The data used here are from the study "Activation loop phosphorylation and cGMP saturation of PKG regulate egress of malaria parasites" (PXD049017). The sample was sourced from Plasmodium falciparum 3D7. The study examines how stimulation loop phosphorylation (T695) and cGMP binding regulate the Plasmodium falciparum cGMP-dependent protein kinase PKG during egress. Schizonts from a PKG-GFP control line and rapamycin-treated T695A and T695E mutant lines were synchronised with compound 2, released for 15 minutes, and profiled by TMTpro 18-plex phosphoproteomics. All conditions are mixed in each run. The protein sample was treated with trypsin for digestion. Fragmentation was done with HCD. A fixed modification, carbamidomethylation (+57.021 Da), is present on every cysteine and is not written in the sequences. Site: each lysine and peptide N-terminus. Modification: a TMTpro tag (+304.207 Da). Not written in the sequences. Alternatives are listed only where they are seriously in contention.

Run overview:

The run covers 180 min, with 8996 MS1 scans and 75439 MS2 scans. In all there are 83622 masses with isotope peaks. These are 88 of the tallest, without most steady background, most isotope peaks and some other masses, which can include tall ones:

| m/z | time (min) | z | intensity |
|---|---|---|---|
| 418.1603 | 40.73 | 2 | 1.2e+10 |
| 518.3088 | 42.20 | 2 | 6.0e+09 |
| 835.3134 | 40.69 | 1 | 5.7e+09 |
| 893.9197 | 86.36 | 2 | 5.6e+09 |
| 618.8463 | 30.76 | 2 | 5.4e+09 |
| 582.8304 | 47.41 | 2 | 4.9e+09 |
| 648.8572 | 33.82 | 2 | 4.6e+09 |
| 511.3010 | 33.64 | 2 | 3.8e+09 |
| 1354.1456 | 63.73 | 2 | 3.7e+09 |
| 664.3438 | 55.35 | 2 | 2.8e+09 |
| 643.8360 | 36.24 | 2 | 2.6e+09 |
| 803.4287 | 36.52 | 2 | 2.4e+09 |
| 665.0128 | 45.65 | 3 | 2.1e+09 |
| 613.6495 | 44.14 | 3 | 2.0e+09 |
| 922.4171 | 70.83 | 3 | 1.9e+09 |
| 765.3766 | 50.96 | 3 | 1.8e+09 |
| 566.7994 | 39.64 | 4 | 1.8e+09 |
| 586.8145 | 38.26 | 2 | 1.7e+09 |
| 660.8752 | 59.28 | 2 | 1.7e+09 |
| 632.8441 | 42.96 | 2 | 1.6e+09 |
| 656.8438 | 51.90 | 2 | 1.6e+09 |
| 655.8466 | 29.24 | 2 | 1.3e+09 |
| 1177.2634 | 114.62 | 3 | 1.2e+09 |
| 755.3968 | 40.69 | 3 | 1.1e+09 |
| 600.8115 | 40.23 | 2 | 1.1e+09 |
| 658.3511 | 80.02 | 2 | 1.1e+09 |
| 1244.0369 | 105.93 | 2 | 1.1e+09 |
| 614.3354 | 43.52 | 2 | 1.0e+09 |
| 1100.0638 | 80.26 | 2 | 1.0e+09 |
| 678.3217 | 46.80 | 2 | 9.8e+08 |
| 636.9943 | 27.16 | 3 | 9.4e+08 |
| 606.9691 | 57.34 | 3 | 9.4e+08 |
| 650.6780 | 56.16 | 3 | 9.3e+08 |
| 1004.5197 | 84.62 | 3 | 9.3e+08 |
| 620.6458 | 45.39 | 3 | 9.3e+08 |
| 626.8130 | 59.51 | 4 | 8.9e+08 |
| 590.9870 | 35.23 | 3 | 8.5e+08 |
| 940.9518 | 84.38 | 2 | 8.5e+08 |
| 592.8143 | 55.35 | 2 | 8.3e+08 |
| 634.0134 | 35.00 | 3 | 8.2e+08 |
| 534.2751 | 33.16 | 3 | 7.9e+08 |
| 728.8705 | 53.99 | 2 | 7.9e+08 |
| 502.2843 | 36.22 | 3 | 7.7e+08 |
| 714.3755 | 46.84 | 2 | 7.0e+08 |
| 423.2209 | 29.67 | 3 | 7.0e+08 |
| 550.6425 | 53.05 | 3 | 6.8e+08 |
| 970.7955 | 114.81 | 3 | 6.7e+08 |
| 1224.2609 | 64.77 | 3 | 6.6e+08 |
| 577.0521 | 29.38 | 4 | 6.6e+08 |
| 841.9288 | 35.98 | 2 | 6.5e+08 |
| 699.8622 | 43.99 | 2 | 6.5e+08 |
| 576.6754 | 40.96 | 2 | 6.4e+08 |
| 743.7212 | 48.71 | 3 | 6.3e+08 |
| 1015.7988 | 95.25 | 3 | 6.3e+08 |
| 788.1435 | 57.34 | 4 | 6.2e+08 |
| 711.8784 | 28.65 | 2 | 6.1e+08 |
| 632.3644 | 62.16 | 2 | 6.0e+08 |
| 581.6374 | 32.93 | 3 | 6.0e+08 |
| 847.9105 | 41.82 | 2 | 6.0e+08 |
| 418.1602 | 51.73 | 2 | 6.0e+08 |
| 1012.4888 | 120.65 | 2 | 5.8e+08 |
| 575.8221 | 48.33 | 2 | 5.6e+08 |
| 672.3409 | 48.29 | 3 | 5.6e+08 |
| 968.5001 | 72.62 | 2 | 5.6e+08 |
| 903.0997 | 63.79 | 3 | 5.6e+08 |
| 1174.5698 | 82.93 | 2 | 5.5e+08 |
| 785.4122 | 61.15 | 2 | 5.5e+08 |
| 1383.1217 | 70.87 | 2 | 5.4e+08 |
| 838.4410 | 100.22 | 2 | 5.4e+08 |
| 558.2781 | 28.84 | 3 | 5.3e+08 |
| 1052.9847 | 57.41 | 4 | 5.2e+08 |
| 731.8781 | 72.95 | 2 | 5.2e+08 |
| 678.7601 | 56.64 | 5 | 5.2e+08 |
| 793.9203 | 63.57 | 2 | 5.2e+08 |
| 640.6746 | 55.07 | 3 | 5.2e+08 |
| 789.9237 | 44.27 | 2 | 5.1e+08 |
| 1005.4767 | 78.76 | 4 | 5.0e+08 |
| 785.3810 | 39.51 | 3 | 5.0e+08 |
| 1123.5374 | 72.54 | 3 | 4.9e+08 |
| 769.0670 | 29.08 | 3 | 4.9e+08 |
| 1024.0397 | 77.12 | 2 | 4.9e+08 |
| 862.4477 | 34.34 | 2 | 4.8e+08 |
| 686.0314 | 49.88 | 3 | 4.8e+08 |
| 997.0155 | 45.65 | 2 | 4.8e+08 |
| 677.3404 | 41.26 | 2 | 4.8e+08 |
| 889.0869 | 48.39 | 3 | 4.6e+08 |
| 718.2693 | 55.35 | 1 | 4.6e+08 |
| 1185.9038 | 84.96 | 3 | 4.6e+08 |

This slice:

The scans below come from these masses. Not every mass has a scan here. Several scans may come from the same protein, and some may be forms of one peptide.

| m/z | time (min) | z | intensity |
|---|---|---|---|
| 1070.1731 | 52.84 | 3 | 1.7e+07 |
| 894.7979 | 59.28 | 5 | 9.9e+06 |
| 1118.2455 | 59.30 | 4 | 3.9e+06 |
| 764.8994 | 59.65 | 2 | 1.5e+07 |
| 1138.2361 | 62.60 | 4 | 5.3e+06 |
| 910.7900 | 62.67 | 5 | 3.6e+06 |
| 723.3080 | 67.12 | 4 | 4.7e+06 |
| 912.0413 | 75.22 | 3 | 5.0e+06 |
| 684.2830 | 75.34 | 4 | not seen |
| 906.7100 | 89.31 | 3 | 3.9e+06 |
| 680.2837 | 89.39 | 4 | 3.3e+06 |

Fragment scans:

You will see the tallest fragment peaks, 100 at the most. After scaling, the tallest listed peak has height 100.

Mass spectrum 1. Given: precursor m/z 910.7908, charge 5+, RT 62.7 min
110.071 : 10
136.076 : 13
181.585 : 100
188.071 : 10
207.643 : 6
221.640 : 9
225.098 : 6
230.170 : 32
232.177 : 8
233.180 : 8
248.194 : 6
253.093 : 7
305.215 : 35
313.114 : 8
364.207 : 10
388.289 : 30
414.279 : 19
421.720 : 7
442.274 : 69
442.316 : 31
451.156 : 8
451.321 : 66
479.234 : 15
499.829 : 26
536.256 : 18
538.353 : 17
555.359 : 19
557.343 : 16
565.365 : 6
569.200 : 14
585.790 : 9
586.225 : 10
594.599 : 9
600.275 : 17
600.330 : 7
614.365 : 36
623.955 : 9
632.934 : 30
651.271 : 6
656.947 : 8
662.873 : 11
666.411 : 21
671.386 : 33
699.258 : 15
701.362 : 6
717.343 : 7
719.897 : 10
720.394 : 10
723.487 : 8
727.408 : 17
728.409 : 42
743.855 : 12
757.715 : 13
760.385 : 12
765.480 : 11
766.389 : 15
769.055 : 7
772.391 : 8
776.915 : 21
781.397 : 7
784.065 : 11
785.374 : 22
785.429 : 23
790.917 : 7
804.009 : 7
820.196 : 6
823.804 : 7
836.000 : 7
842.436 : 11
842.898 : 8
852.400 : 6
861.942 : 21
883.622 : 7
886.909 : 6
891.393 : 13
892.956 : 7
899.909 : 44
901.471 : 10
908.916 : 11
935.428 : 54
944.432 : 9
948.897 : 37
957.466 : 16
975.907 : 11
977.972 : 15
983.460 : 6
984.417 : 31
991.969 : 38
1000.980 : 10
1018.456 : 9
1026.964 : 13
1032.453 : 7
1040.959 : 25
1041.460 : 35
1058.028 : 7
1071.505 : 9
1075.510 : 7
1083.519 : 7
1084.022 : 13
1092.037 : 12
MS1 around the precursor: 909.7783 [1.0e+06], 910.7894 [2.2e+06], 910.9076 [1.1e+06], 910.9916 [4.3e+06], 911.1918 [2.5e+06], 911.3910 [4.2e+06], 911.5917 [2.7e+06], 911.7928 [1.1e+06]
Matched peaks: 110.071 -> immonium H, 136.076 -> immonium Y, 221.640 -> b1++, 305.215 -> tag ion, 364.207 -> b4++, 414.279 -> a1, 421.720 -> b5++, 442.274 -> b1, 442.316 -> y2++, 451.321 -> y1, 479.234 -> b6++, 499.829 -> y3++, 536.256 -> b7++, 555.359 -> b2, 557.343 -> y4++, 585.790 -> b8++, 614.365 -> y5++, 632.934 -> b13+++, 662.873 -> y6-NH3++, 671.386 -> y6++, 719.897 -> y7-NH3++, 720.394 -> y7-NH3++ isotope, 727.408 -> b4, 728.409 -> y7++, 743.855 -> b10++, 776.915 -> y8-NH3++, 785.374 -> b11-H3PO4++, 785.429 -> y8++, 842.436 -> b5, 883.622 -> y2, 891.393 -> b12++, 899.909 -> b13-H3PO4++, 901.471 -> y10-H3PO4++, 935.428 -> b14-H3PO4++, 948.897 -> b13++, 957.466 -> b6, 975.907 -> b14-NH3++, 984.417 -> b14++, 991.969 -> b15-H3PO4++, 1032.453 -> b15-NH3++, 1040.959 -> b15++, 1041.460 -> b15++ isotope, 1071.505 -> b7
Proposed peptide: HIGDDDNVCRT(ph)NDAICS(ph)NES(ph)YNNNNDDKK (fair, 80%); HIGDDDNVCRT(ph)NDAICS(ph)NESY(ph)NNNNDDKK (speculative, 10%); HIGDDDNVCRT(ph)NDAICSNES(ph)Y(ph)NNNNDDKK (speculative, 5%)
The fragments leave the site open.
From: Tripartite motif protein, putative (PF3D7_1307900, Q8IEN6)

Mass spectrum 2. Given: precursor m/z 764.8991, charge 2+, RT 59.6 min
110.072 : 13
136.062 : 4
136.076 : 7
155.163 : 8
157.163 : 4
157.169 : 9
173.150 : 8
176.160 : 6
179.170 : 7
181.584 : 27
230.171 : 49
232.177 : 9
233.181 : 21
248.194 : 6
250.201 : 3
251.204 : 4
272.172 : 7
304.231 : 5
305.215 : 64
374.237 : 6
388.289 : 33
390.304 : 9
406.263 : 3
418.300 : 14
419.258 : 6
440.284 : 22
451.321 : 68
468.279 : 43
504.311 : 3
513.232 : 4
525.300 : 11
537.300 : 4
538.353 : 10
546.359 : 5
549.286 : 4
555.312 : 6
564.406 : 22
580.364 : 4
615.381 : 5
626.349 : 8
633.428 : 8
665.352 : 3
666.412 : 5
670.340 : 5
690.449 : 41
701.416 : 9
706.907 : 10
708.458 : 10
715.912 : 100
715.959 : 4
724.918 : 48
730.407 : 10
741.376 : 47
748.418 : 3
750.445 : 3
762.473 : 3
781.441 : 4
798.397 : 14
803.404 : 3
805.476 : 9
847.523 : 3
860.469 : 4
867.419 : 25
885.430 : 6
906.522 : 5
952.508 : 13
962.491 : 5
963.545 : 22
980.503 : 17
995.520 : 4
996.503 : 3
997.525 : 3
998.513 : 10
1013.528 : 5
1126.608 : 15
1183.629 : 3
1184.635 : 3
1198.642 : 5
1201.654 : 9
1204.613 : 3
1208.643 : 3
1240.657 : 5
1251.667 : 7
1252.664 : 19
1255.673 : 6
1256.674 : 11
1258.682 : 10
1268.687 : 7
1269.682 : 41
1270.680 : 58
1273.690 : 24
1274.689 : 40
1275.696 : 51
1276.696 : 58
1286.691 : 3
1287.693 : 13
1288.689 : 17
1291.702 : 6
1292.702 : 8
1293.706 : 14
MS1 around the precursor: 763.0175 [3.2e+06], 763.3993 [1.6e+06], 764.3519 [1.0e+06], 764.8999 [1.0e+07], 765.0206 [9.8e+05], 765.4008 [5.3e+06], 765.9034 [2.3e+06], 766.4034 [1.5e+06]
Matched peaks: 136.076 -> immonium Y, 305.215 -> tag ion, 440.284 -> a1, 451.321 -> y1, 468.279 -> b1, 525.300 -> b2, 564.406 -> y2, 626.349 -> b3, 633.428 -> y3-H3PO4, 690.449 -> y4-H3PO4, 715.912 -> p-H3PO4++, 741.376 -> b4, 798.397 -> b5, 805.476 -> y5-H3PO4, 867.419 -> b6-H3PO4, 906.522 -> y6-H3PO4, 963.545 -> y7-H3PO4, 980.503 -> b7-H3PO4
Proposed peptide: YGTDGS(ph)IK (firm, 99%)
From: Tripartite motif protein, putative (PF3D7_1307900, Q8IEN6)

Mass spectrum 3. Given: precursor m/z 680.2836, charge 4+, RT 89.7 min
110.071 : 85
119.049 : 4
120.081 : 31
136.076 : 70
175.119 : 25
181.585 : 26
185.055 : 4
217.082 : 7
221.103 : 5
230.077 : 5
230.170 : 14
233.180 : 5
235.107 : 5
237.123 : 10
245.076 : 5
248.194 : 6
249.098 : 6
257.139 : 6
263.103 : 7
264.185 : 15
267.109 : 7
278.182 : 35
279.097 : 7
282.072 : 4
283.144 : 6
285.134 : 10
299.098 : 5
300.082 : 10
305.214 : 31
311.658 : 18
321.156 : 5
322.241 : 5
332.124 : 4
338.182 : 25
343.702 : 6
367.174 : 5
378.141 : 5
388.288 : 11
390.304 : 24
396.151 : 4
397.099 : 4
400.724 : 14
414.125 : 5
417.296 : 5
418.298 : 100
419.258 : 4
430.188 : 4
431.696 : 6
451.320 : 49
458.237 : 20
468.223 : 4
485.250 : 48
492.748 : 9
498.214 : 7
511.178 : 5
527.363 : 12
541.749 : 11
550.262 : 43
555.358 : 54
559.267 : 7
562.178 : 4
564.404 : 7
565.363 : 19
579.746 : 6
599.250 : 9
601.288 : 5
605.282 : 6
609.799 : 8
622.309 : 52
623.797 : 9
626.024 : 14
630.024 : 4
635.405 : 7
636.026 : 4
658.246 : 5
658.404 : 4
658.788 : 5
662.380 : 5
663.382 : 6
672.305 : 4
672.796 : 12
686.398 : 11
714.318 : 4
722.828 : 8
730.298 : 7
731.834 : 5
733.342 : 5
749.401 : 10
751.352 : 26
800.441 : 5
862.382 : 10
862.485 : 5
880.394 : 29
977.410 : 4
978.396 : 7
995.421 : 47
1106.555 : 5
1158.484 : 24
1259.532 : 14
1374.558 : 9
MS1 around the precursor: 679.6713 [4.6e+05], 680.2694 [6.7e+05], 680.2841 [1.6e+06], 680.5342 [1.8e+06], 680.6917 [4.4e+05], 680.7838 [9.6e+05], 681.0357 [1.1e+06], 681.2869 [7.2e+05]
Matched peaks: 110.071 -> immonium H, 120.081 -> immonium F, 136.076 -> immonium Y, 175.119 -> y1, 217.082 -> int. DT, 230.077 -> int. ND, 235.107 -> int. DF-CO, 245.076 -> int. DE, 249.098 -> int. EH-H2O, 257.139 -> int. HF-CO, 263.103 -> int. DF, 267.109 -> int. EH, 278.182 -> b2++, 279.097 -> int. YD, 285.134 -> int. HF, 305.214 -> tag ion, 311.658 -> y4++, 321.156 -> y2-NH3, 338.182 -> y2, 343.702 -> b3++, 367.174 -> y5-H2O++, 378.141 -> int. EEH-H2O, 390.304 -> a1, 396.151 -> int. EEH, 400.724 -> b4++, 418.298 -> b1, 431.696 -> y6-H2O++, 458.237 -> b5++, 468.223 -> y3-NH3, 485.250 -> y3, 492.748 -> b6-H3PO4++, 498.214 -> y7++, 511.178 -> int. DEEH, 527.363 -> a2, 550.262 -> b7-H3PO4++, 555.358 -> b2, 579.746 -> y8++, 599.250 -> b7++, 605.282 -> y4-NH3, 622.309 -> y4, 623.797 -> b8-H3PO4++, 658.404 -> a3, 686.398 -> b3, 730.298 -> b9++, 731.834 -> b10-H3PO4++, 733.342 -> y5-H2O, 751.352 -> y5, 800.441 -> b4, 862.382 -> y6-H2O, 880.394 -> y6, 977.410 -> y7-H2O, 978.396 -> y7-NH3, 995.421 -> y7, 1158.484 -> y8, 1259.532 -> y9, 1374.558 -> y10
Proposed peptide: LHMNDS(ph)DFDTYDEEHFYR (firm, 99%)
From: Tripartite motif protein, putative (PF3D7_1307900, Q8IEN6)

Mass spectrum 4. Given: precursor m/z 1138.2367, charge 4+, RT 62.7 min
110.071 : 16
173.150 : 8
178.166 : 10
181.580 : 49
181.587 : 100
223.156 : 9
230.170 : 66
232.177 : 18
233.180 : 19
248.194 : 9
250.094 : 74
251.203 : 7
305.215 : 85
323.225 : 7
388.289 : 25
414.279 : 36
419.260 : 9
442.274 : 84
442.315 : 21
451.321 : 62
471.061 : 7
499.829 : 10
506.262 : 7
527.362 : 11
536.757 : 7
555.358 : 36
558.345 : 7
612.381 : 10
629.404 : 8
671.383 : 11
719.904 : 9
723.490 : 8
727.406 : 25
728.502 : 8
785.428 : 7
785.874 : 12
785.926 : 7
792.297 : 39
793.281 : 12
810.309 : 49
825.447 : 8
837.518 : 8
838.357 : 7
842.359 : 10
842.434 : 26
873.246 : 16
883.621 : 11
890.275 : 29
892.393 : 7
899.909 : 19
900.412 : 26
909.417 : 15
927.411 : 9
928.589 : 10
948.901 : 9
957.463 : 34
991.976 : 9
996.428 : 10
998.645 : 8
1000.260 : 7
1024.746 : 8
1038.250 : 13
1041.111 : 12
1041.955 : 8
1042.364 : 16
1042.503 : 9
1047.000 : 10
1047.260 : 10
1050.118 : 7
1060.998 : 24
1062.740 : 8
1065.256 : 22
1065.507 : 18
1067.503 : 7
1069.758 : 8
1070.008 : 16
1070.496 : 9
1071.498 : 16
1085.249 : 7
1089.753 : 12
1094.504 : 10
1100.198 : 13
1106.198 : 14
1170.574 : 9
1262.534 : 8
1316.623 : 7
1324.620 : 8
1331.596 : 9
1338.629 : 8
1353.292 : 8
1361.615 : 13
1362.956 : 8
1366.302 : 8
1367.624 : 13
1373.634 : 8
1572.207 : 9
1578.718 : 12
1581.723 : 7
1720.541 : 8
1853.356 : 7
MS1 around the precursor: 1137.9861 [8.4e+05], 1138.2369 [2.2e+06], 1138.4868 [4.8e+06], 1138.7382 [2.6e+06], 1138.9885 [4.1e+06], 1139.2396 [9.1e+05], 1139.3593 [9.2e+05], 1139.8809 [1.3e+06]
Matched peaks: 110.071 -> immonium H, 305.215 -> tag ion, 414.279 -> a1, 442.274 -> b1, 442.315 -> y2++, 451.321 -> y1, 499.829 -> y3++, 527.362 -> a2, 555.358 -> b2, 612.381 -> b3, 671.383 -> y6++, 727.406 -> b4, 785.428 -> y8++, 785.926 -> y8++ isotope, 842.434 -> b5, 883.621 -> y2, 899.909 -> b13-H3PO4++, 900.412 -> b13-H3PO4++ isotope, 948.901 -> b13++, 957.463 -> b6, 991.976 -> b15-H3PO4++, 998.645 -> y3, 1071.498 -> b7, 1170.574 -> b8
Proposed peptide: HIGDDDNVCRT(ph)NDAICS(ph)NES(ph)YNNNNDDKK (tentative, 50%); HIGDDDNVCRT(ph)NDAICS(ph)NESY(ph)NNNNDDKK (speculative, 25%); HIGDDDNVCRT(ph)NDAICSNES(ph)Y(ph)NNNNDDKK (speculative, 20%)
The fragments leave the site open.
From: Tripartite motif protein, putative (PF3D7_1307900, Q8IEN6)

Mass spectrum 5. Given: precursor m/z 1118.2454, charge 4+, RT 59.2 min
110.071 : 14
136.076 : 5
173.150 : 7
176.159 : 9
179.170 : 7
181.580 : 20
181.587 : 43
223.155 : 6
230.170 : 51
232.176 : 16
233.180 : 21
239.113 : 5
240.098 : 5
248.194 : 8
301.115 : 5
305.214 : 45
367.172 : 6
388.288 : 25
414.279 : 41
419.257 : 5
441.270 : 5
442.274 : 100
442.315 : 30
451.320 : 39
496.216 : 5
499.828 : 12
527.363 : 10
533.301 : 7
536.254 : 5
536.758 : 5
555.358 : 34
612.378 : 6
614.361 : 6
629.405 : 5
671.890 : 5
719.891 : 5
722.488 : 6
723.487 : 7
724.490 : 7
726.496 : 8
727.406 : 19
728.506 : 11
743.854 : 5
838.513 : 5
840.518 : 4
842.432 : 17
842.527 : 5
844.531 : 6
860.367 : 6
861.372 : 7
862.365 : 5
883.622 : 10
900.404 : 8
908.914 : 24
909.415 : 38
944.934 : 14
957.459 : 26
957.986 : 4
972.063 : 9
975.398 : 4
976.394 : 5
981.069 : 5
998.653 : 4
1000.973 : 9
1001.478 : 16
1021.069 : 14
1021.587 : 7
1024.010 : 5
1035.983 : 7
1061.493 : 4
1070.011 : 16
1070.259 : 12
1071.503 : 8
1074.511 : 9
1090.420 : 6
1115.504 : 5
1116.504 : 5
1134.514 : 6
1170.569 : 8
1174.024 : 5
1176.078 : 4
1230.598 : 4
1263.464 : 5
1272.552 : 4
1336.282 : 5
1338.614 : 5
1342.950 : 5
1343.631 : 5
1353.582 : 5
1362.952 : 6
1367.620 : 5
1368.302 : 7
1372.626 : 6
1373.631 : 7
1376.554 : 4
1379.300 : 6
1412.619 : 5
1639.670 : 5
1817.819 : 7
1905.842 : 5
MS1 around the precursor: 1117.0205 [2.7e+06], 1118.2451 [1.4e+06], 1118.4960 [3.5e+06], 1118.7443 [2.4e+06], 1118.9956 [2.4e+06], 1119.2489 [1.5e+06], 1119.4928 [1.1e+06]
Matched peaks: 110.071 -> immonium H, 136.076 -> immonium Y, 301.115 -> int. NDA, 305.214 -> tag ion, 414.279 -> a1, 442.274 -> b1, 442.315 -> y2++, 451.320 -> y1, 499.828 -> y3++, 527.363 -> a2, 536.254 -> b7++, 536.758 -> b7++ isotope, 555.358 -> b2, 612.378 -> b3, 614.361 -> y5++, 719.891 -> y7-NH3++, 727.406 -> b4, 743.854 -> b10++, 842.432 -> b5, 883.622 -> y2, 900.404 -> b13-NH3++, 908.914 -> b13++, 909.415 -> b13++ isotope, 957.459 -> b6, 998.653 -> y3, 1000.973 -> b15++, 1001.478 -> b15++ isotope, 1071.503 -> b7, 1115.504 -> b17-H3PO4++, 1170.569 -> b8
Proposed peptide: HIGDDDNVCRTNDAICS(ph)NES(ph)YNNNNDDKK (fair, 65%); HIGDDDNVCRTNDAICS(ph)NESY(ph)NNNNDDKK (speculative, 25%); HIGDDDNVCRTNDAICSNES(ph)Y(ph)NNNNDDKK (speculative, 5%)
The fragments leave the site open.
From: Tripartite motif protein, putative (PF3D7_1307900, Q8IEN6)

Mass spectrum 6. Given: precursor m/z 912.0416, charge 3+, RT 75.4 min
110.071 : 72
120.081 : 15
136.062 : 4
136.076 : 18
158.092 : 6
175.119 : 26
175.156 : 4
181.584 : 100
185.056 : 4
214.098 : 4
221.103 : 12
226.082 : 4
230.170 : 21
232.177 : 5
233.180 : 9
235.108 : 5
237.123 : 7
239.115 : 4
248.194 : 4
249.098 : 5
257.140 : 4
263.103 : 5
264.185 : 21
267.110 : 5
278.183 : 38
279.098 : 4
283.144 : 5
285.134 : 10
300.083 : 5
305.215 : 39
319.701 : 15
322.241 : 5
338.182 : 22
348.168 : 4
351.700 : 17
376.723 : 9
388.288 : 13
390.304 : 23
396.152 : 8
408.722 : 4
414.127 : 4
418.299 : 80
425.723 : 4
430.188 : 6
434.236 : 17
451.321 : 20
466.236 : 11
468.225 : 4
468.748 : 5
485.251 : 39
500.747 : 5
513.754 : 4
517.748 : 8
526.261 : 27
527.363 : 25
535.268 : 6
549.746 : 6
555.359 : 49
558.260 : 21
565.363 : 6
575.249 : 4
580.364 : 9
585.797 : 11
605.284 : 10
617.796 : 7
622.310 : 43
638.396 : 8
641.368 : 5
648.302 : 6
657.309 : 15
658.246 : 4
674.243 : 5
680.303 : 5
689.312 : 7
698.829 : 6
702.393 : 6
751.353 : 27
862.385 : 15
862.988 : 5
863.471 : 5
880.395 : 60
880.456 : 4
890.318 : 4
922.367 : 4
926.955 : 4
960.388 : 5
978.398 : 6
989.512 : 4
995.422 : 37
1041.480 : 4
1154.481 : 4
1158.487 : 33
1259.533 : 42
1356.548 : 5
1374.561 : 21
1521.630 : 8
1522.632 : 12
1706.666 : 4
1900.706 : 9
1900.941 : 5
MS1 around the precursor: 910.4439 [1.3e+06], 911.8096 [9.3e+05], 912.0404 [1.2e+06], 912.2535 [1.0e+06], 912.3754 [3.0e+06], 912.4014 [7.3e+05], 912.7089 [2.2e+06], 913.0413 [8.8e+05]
Relative to scan 3, this peptide measures about 16.00 Da heavier. The peaks in common include that scan's y3, y4, y5, y6, y7, y8, y9 and y10. Shifted by that mass, divided by the ion's charge: that scan's b3 to 702.393, b3++ to 351.700, b4++ to 408.722, b5++ to 466.236.
Matched peaks: 110.071 -> immonium H, 120.081 -> immonium F, 136.076 -> immonium Y, 158.092 -> y1-NH3, 175.119 -> y1, 235.108 -> int. DF-CO, 239.115 -> int. EH-CO, 249.098 -> int. EH-H2O, 257.140 -> int. HF-CO, 263.103 -> int. DF, 267.110 -> int. EH, 278.183 -> b2++, 279.098 -> int. YD, 285.134 -> int. HF, 305.215 -> tag ion, 338.182 -> y2, 351.700 -> b3++, 390.304 -> a1, 396.152 -> int. EEH, 408.722 -> b4++, 418.299 -> b1, 466.236 -> b5++, 468.225 -> y3-NH3, 485.251 -> y3, 500.747 -> b6-H3PO4++, 527.363 -> a2, 555.359 -> b2, 558.260 -> b7-H3PO4++, 605.284 -> y4-NH3, 622.310 -> y4, 638.396 -> b3-CH4SO, 689.312 -> b9-H3PO4++, 702.393 -> b3, 751.353 -> y5, 862.385 -> y6-H2O, 880.395 -> y6, 978.398 -> y7-NH3, 995.422 -> y7, 1158.487 -> y8, 1259.533 -> y9, 1356.548 -> y10-H2O, 1374.561 -> y10, 1521.630 -> y11, 1522.632 -> y11 isotope
Proposed peptide: LHM(ox)NDS(ph)DFDTYDEEHFYR (firm, 99%)
From: Tripartite motif protein, putative (PF3D7_1307900, Q8IEN6)

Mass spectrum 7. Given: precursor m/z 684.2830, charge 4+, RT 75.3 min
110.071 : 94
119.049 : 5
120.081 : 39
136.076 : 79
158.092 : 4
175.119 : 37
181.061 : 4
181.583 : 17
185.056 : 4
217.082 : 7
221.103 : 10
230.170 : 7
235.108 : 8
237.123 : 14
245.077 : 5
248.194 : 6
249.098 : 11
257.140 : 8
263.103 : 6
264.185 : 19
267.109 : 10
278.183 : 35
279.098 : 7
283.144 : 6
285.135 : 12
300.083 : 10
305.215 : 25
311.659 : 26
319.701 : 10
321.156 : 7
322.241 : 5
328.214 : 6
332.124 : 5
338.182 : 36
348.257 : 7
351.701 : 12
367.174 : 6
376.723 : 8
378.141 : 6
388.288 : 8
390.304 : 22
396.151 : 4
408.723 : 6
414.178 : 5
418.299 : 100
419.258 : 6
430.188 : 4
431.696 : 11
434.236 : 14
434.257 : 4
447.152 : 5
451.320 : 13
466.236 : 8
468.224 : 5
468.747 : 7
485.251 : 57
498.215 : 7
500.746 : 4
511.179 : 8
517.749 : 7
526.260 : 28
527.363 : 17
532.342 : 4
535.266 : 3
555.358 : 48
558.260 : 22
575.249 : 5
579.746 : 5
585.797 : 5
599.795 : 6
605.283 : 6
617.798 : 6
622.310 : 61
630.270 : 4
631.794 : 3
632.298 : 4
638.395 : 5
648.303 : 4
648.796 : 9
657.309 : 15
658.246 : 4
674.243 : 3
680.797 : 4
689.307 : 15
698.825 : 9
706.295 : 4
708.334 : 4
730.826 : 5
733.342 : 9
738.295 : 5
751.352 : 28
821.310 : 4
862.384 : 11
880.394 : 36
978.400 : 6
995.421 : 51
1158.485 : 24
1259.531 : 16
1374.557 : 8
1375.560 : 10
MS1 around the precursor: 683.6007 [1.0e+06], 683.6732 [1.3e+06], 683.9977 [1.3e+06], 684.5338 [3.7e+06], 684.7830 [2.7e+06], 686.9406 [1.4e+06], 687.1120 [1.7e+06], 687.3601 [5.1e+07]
Same neutral mass as scan 6, in a different charge state and at about the same time. Shared peaks include that scan's y3, y4, y5, y6, y7, y8, y9 and y10.
Matched peaks: 110.071 -> immonium H, 120.081 -> immonium F, 136.076 -> immonium Y, 158.092 -> y1-NH3, 175.119 -> y1, 217.082 -> int. DT, 235.108 -> int. DF-CO, 245.077 -> int. DE, 249.098 -> int. EH-H2O, 257.140 -> int. HF-CO, 263.103 -> int. DF, 267.109 -> int. EH, 278.183 -> b2++, 279.098 -> int. YD, 285.135 -> int. HF, 305.215 -> tag ion, 311.659 -> y4++, 321.156 -> y2-NH3, 338.182 -> y2, 351.701 -> b3++, 367.174 -> y5-H2O++, 378.141 -> int. EEH-H2O, 390.304 -> a1, 396.151 -> int. EEH, 408.723 -> b4++, 414.178 -> int. EHF, 418.299 -> b1, 431.696 -> y6-H2O++, 466.236 -> b5++, 468.224 -> y3-NH3, 485.251 -> y3, 498.215 -> y7++, 500.746 -> b6-H3PO4++, 511.179 -> int. DEEH, 527.363 -> a2, 555.358 -> b2, 558.260 -> b7-H3PO4++, 579.746 -> y8++, 605.283 -> y4-NH3, 622.310 -> y4, 630.270 -> y9++, 631.794 -> b8-H3PO4++, 632.298 -> b8-H3PO4++ isotope, 638.395 -> b3-CH4SO, 689.307 -> b9-H3PO4++, 733.342 -> y5-H2O, 738.295 -> b9++, 751.352 -> y5, 862.384 -> y6-H2O, 880.394 -> y6, 978.400 -> y7-NH3, 995.421 -> y7, 1158.485 -> y8, 1259.531 -> y9, 1374.557 -> y10, 1375.560 -> y10 isotope
Proposed peptide: LHM(ox)NDS(ph)DFDTYDEEHFYR (firm, 99%)
From: Tripartite motif protein, putative (PF3D7_1307900, Q8IEN6)

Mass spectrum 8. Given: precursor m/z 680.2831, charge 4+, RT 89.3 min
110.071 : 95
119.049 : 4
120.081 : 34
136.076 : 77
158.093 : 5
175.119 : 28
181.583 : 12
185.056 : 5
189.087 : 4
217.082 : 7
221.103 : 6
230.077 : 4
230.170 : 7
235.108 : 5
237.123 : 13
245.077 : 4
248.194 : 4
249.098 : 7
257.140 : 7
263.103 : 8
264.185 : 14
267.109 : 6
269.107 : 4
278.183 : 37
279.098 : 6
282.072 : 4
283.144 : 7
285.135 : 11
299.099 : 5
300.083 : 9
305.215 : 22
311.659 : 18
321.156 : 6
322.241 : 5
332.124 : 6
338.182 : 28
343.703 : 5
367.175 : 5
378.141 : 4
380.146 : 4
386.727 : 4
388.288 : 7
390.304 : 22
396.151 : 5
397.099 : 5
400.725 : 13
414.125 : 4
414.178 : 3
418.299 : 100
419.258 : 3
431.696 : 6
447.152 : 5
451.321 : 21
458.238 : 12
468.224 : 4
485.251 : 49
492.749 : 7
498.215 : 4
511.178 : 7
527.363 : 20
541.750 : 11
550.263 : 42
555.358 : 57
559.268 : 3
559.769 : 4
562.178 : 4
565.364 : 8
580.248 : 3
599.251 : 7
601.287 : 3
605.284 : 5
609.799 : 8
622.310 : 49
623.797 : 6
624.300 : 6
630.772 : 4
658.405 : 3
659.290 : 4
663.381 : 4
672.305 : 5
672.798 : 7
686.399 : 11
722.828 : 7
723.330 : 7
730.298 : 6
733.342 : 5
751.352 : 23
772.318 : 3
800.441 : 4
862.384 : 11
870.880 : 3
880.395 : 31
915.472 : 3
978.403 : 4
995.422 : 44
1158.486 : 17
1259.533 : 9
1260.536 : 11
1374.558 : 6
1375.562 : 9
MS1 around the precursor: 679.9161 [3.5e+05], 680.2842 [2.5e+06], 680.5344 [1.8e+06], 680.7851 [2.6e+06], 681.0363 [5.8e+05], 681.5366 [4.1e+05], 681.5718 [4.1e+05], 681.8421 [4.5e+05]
The same precursor as scan 3 and at about the same time. Shared peaks include that scan's y4++, y5, y6, y7, y7++, y8, y9 and y10.
Matched peaks: 110.071 -> immonium H, 120.081 -> immonium F, 136.076 -> immonium Y, 158.093 -> y1-NH3, 175.119 -> y1, 189.087 -> int. DT-CO, 217.082 -> int. DT, 230.077 -> int. ND, 235.108 -> int. DF-CO, 245.077 -> int. DE, 249.098 -> int. EH-H2O, 257.140 -> int. HF-CO, 263.103 -> int. DF, 267.109 -> int. EH, 269.107 -> int. HM, 278.183 -> b2++, 279.098 -> int. YD, 285.135 -> int. HF, 305.215 -> tag ion, 311.659 -> y4++, 321.156 -> y2-NH3, 338.182 -> y2, 343.703 -> b3++, 367.175 -> y5-H2O++, 378.141 -> int. EEH-H2O, 380.146 -> int. DTY, 390.304 -> a1, 396.151 -> int. EEH, 400.725 -> b4++, 414.178 -> int. EHF, 418.299 -> b1, 431.696 -> y6-H2O++, 458.238 -> b5++, 468.224 -> y3-NH3, 485.251 -> y3, 492.749 -> b6-H3PO4++, 498.215 -> y7++, 511.178 -> int. DEEH, 527.363 -> a2, 550.263 -> b7-H3PO4++, 555.358 -> b2, 599.251 -> b7++, 605.284 -> y4-NH3, 622.310 -> y4, 623.797 -> b8-H3PO4++, 624.300 -> b8-H3PO4++ isotope, 658.405 -> a3, 686.399 -> b3, 730.298 -> b9++, 733.342 -> y5-H2O, 751.352 -> y5, 800.441 -> b4, 862.384 -> y6-H2O, 870.880 -> b12-H3PO4++, 880.395 -> y6, 915.472 -> b5, 978.403 -> y7-NH3, 995.422 -> y7, 1158.486 -> y8, 1259.533 -> y9, 1260.536 -> y9 isotope, 1374.558 -> y10, 1375.562 -> y10 isotope
Proposed peptide: LHMNDS(ph)DFDTYDEEHFYR (firm, 99%)
From: Tripartite motif protein, putative (PF3D7_1307900, Q8IEN6)

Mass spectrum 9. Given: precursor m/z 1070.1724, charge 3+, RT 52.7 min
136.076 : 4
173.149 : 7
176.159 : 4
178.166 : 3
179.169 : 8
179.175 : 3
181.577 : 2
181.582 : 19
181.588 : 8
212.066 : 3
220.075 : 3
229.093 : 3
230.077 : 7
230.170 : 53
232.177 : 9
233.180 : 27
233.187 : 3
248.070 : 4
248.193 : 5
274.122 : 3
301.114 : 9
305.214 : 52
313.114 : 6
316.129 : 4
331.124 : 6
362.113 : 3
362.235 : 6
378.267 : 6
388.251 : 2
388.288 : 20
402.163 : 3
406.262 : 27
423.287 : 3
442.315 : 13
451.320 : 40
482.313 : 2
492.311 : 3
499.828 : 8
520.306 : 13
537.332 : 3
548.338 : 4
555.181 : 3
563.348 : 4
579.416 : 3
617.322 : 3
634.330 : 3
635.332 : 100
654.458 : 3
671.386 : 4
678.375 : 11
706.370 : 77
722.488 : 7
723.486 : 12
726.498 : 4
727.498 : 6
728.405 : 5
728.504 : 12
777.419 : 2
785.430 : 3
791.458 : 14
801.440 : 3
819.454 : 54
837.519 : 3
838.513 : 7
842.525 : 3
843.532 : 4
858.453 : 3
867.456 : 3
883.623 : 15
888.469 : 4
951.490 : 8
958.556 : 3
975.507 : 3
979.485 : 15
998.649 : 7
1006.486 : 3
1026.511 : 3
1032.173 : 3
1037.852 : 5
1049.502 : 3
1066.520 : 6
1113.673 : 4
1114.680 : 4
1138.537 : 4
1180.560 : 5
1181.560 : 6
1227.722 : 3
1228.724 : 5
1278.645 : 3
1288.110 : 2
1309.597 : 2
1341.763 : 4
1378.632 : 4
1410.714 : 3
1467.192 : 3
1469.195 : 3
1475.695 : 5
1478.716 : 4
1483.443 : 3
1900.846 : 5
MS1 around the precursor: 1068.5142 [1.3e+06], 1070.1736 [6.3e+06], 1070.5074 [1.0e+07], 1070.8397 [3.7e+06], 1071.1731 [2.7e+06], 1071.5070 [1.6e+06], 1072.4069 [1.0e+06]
Matched peaks: 136.076 -> immonium Y, 220.075 -> int. CS-CO, 229.093 -> int. NN, 230.077 -> int. ND, 248.070 -> int. CS, 274.122 -> int. IC, 301.114 -> int. NDA, 305.214 -> tag ion, 313.114 -> int. SNE-H2O, 331.124 -> int. SNE, 362.113 -> int. CSN, 378.267 -> a1, 406.262 -> b1, 442.315 -> y2++, 451.320 -> y1, 492.311 -> a2, 499.828 -> y3++, 520.306 -> b2, 548.338 -> y4-H2O++, 617.322 -> b3-H2O, 635.332 -> b3, 671.386 -> y6++, 678.375 -> a4, 706.370 -> b4, 728.405 -> y7++, 785.430 -> y8++, 791.458 -> a5, 801.440 -> b5-H2O, 819.454 -> b5, 858.453 -> y9-NH3++, 883.623 -> y2, 951.490 -> a6, 979.485 -> b6, 998.649 -> y3, 1066.520 -> b7, 1113.673 -> y4, 1114.680 -> y4 isotope, 1180.560 -> b8, 1181.560 -> b8 isotope, 1227.722 -> y5, 1228.724 -> y5 isotope, 1309.597 -> b9, 1341.763 -> y6, 1378.632 -> b10-H3PO4
Proposed peptide: TNDAICSNES(ph)YNNNNDDKK (fair, 80%); TNDAICSNESY(ph)NNNNDDKK (speculative, 20%)
The fragments leave the site open.
From: Tripartite motif protein, putative (PF3D7_1307900, Q8IEN6)

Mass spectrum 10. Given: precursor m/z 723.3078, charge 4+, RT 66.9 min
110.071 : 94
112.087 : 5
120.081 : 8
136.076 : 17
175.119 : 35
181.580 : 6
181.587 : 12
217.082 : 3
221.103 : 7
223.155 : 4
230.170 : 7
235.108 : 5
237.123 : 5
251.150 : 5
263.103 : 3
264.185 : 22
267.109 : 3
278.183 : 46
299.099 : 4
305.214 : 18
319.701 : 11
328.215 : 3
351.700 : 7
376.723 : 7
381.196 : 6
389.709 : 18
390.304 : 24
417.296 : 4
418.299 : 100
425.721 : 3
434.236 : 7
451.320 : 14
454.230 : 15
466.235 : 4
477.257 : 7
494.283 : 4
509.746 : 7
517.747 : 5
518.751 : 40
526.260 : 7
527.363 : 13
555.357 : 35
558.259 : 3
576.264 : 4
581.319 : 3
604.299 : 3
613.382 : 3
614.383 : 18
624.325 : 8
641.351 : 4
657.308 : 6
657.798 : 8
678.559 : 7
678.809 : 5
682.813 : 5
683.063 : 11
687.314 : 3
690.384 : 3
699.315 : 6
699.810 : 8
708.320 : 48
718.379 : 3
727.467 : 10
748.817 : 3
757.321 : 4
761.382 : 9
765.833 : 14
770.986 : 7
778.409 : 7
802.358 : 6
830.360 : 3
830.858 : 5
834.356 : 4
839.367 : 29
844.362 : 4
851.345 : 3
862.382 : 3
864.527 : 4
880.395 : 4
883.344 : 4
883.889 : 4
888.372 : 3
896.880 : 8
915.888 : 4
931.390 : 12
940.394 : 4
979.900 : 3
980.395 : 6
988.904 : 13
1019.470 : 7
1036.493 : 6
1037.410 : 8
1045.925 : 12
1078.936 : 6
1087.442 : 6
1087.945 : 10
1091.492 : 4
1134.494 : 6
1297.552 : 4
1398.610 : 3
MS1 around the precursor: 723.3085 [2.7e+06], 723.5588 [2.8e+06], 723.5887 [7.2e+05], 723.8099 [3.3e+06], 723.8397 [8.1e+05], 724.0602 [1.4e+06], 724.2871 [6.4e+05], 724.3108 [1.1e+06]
Compared with scan 6, this peptide measures about 156.10 Da heavier. Shared peaks include that scan's b1, b2, b2++, b3++, b5++ and y1. Moved by the same mass: scan 6's y2 to 494.283 (y3 here), y3 to 641.351 (y4 here), y4 to 778.409 (y5 here), y6 to 1036.493 (y7 here).
Matched peaks: 110.071 -> immonium H, 112.087 -> immonium R-NH3, 120.081 -> immonium F, 136.076 -> immonium Y, 175.119 -> y1, 217.082 -> int. DT, 235.108 -> int. DF-CO, 263.103 -> int. DF, 267.109 -> int. EH, 278.183 -> b2++, 305.214 -> tag ion, 351.700 -> b3++, 381.196 -> y5-NH3++, 389.709 -> y5++, 390.304 -> a1, 418.299 -> b1, 454.230 -> y6++, 466.235 -> b5++, 477.257 -> y3-NH3, 494.283 -> y3, 509.746 -> y7-H2O++, 518.751 -> y7++, 527.363 -> a2, 555.357 -> b2, 558.259 -> b7-H3PO4++, 576.264 -> y8++, 604.299 -> int. HFYR, 624.325 -> y4-NH3, 641.351 -> y4, 657.798 -> y9++, 699.315 -> y10-H2O++, 699.810 -> y10-NH3++, 708.320 -> y10++, 757.321 -> y11-NH3++, 761.382 -> y5-NH3, 765.833 -> y11++, 778.409 -> y5, 830.360 -> y12-H2O++, 830.858 -> y12-NH3++, 839.367 -> y12++, 888.372 -> y13-NH3++, 896.880 -> y13++, 931.390 -> y14-H3PO4++, 988.904 -> y15-H3PO4++, 1019.470 -> y7-NH3, 1036.493 -> y7, 1045.925 -> y16-H3PO4++, 1134.494 -> y8-NH3, 1297.552 -> y9-NH3, 1398.610 -> y10-NH3
Proposed peptide: LHM(ox)NDS(ph)DFDTYDEEHFYRR (firm, 99%)
From: Tripartite motif protein, putative (PF3D7_1307900, Q8IEN6)

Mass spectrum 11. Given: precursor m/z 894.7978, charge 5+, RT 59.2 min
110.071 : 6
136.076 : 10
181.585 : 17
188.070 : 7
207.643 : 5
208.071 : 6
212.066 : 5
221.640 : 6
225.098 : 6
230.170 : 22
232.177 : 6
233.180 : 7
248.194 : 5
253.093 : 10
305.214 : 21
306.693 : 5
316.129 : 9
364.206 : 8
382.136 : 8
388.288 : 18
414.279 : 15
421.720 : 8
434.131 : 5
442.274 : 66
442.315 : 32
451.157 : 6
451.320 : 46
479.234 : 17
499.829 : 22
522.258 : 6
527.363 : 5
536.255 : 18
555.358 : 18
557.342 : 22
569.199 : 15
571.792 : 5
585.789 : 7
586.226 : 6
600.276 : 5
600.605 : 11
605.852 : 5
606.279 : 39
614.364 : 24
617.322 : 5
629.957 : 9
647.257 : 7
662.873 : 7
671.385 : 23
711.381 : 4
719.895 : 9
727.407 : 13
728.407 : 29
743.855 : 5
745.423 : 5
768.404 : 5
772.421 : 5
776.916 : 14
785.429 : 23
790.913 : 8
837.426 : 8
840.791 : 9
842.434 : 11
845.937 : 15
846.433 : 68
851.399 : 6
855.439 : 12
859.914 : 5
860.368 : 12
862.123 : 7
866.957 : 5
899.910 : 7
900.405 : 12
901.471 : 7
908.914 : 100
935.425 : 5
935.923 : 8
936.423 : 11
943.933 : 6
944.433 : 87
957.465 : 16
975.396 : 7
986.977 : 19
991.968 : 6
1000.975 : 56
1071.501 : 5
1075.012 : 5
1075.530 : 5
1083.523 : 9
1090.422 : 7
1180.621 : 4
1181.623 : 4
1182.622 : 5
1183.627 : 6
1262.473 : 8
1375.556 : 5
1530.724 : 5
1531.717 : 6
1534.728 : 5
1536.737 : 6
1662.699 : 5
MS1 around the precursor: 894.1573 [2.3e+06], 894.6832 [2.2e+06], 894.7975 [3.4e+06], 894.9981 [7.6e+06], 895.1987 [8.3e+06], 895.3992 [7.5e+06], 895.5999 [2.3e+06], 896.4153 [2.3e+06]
Matched peaks: 110.071 -> immonium H, 136.076 -> immonium Y, 221.640 -> b1++, 305.214 -> tag ion, 306.693 -> b3++, 364.206 -> b4++, 414.279 -> a1, 421.720 -> b5++, 442.274 -> b1, 442.315 -> y2++, 451.320 -> y1, 479.234 -> b6++, 499.829 -> y3++, 527.363 -> a2, 536.255 -> b7++, 555.358 -> b2, 557.342 -> y4++, 585.789 -> b8++, 605.852 -> y5-NH3++, 606.279 -> b13+++, 614.364 -> y5++, 629.957 -> b14+++, 662.873 -> y6-NH3++, 671.385 -> y6++, 719.895 -> y7-NH3++, 727.407 -> b4, 728.407 -> y7++, 743.855 -> b10++, 776.916 -> y8-NH3++, 785.429 -> y8++, 842.434 -> b5, 851.399 -> b12++, 866.957 -> y9++, 899.910 -> b13-H2O++, 900.405 -> b13-NH3++, 901.471 -> y10-H3PO4++, 908.914 -> b13++, 935.425 -> b14-H2O++, 935.923 -> b14-NH3++, 936.423 -> b14-NH3++ isotope, 944.433 -> b14++, 957.465 -> b6, 991.968 -> b15-H2O++, 1000.975 -> b15++, 1071.501 -> b7
Proposed peptide: HIGDDDNVCRTNDAICS(ph)NES(ph)YNNNNDDKK (good, 95%)
From: Tripartite motif protein, putative (PF3D7_1307900, Q8IEN6)

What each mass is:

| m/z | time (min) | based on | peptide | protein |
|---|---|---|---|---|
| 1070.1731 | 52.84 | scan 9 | TNDAICSNES(ph)YNNNNDDKK (site uncertain) | Tripartite motif protein, putative (Q8IEN6) |
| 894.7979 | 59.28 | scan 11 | HIGDDDNVCRTNDAICS(ph)NES(ph)YNNNNDDKK | Tripartite motif protein, putative (Q8IEN6) |
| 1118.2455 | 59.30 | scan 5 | HIGDDDNVCRTNDAICS(ph)NES(ph)YNNNNDDKK (site uncertain) | Tripartite motif protein, putative (Q8IEN6) |
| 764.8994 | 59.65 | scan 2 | YGTDGS(ph)IK | Tripartite motif protein, putative (Q8IEN6) |
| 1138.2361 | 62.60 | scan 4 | HIGDDDNVCRT(ph)NDAICS(ph)NES(ph)YNNNNDDKK (site uncertain) | Tripartite motif protein, putative (Q8IEN6) |
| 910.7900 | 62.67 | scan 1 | HIGDDDNVCRT(ph)NDAICS(ph)NES(ph)YNNNNDDKK (site uncertain) | Tripartite motif protein, putative (Q8IEN6) |
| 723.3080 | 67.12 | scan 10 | LHM(ox)NDS(ph)DFDTYDEEHFYRR | Tripartite motif protein, putative (Q8IEN6) |
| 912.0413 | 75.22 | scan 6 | LHM(ox)NDS(ph)DFDTYDEEHFYR | Tripartite motif protein, putative (Q8IEN6) |
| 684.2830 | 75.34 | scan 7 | LHM(ox)NDS(ph)DFDTYDEEHFYR | Tripartite motif protein, putative (Q8IEN6) |
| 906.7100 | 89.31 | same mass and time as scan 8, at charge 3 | LHMNDS(ph)DFDTYDEEHFYR | Tripartite motif protein, putative (Q8IEN6) |
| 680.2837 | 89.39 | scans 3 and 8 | LHMNDS(ph)DFDTYDEEHFYR | Tripartite motif protein, putative (Q8IEN6) |

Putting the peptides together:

- Scans 1, 2, 3, 4, 5, 6, 7, 8, 9, 10 and 11: 5 peptides of Tripartite motif protein, putative (PF3D7_1307900, Q8IEN6). These scans cover residues 406-424, 466-473 and 521-549 of its 886 residues.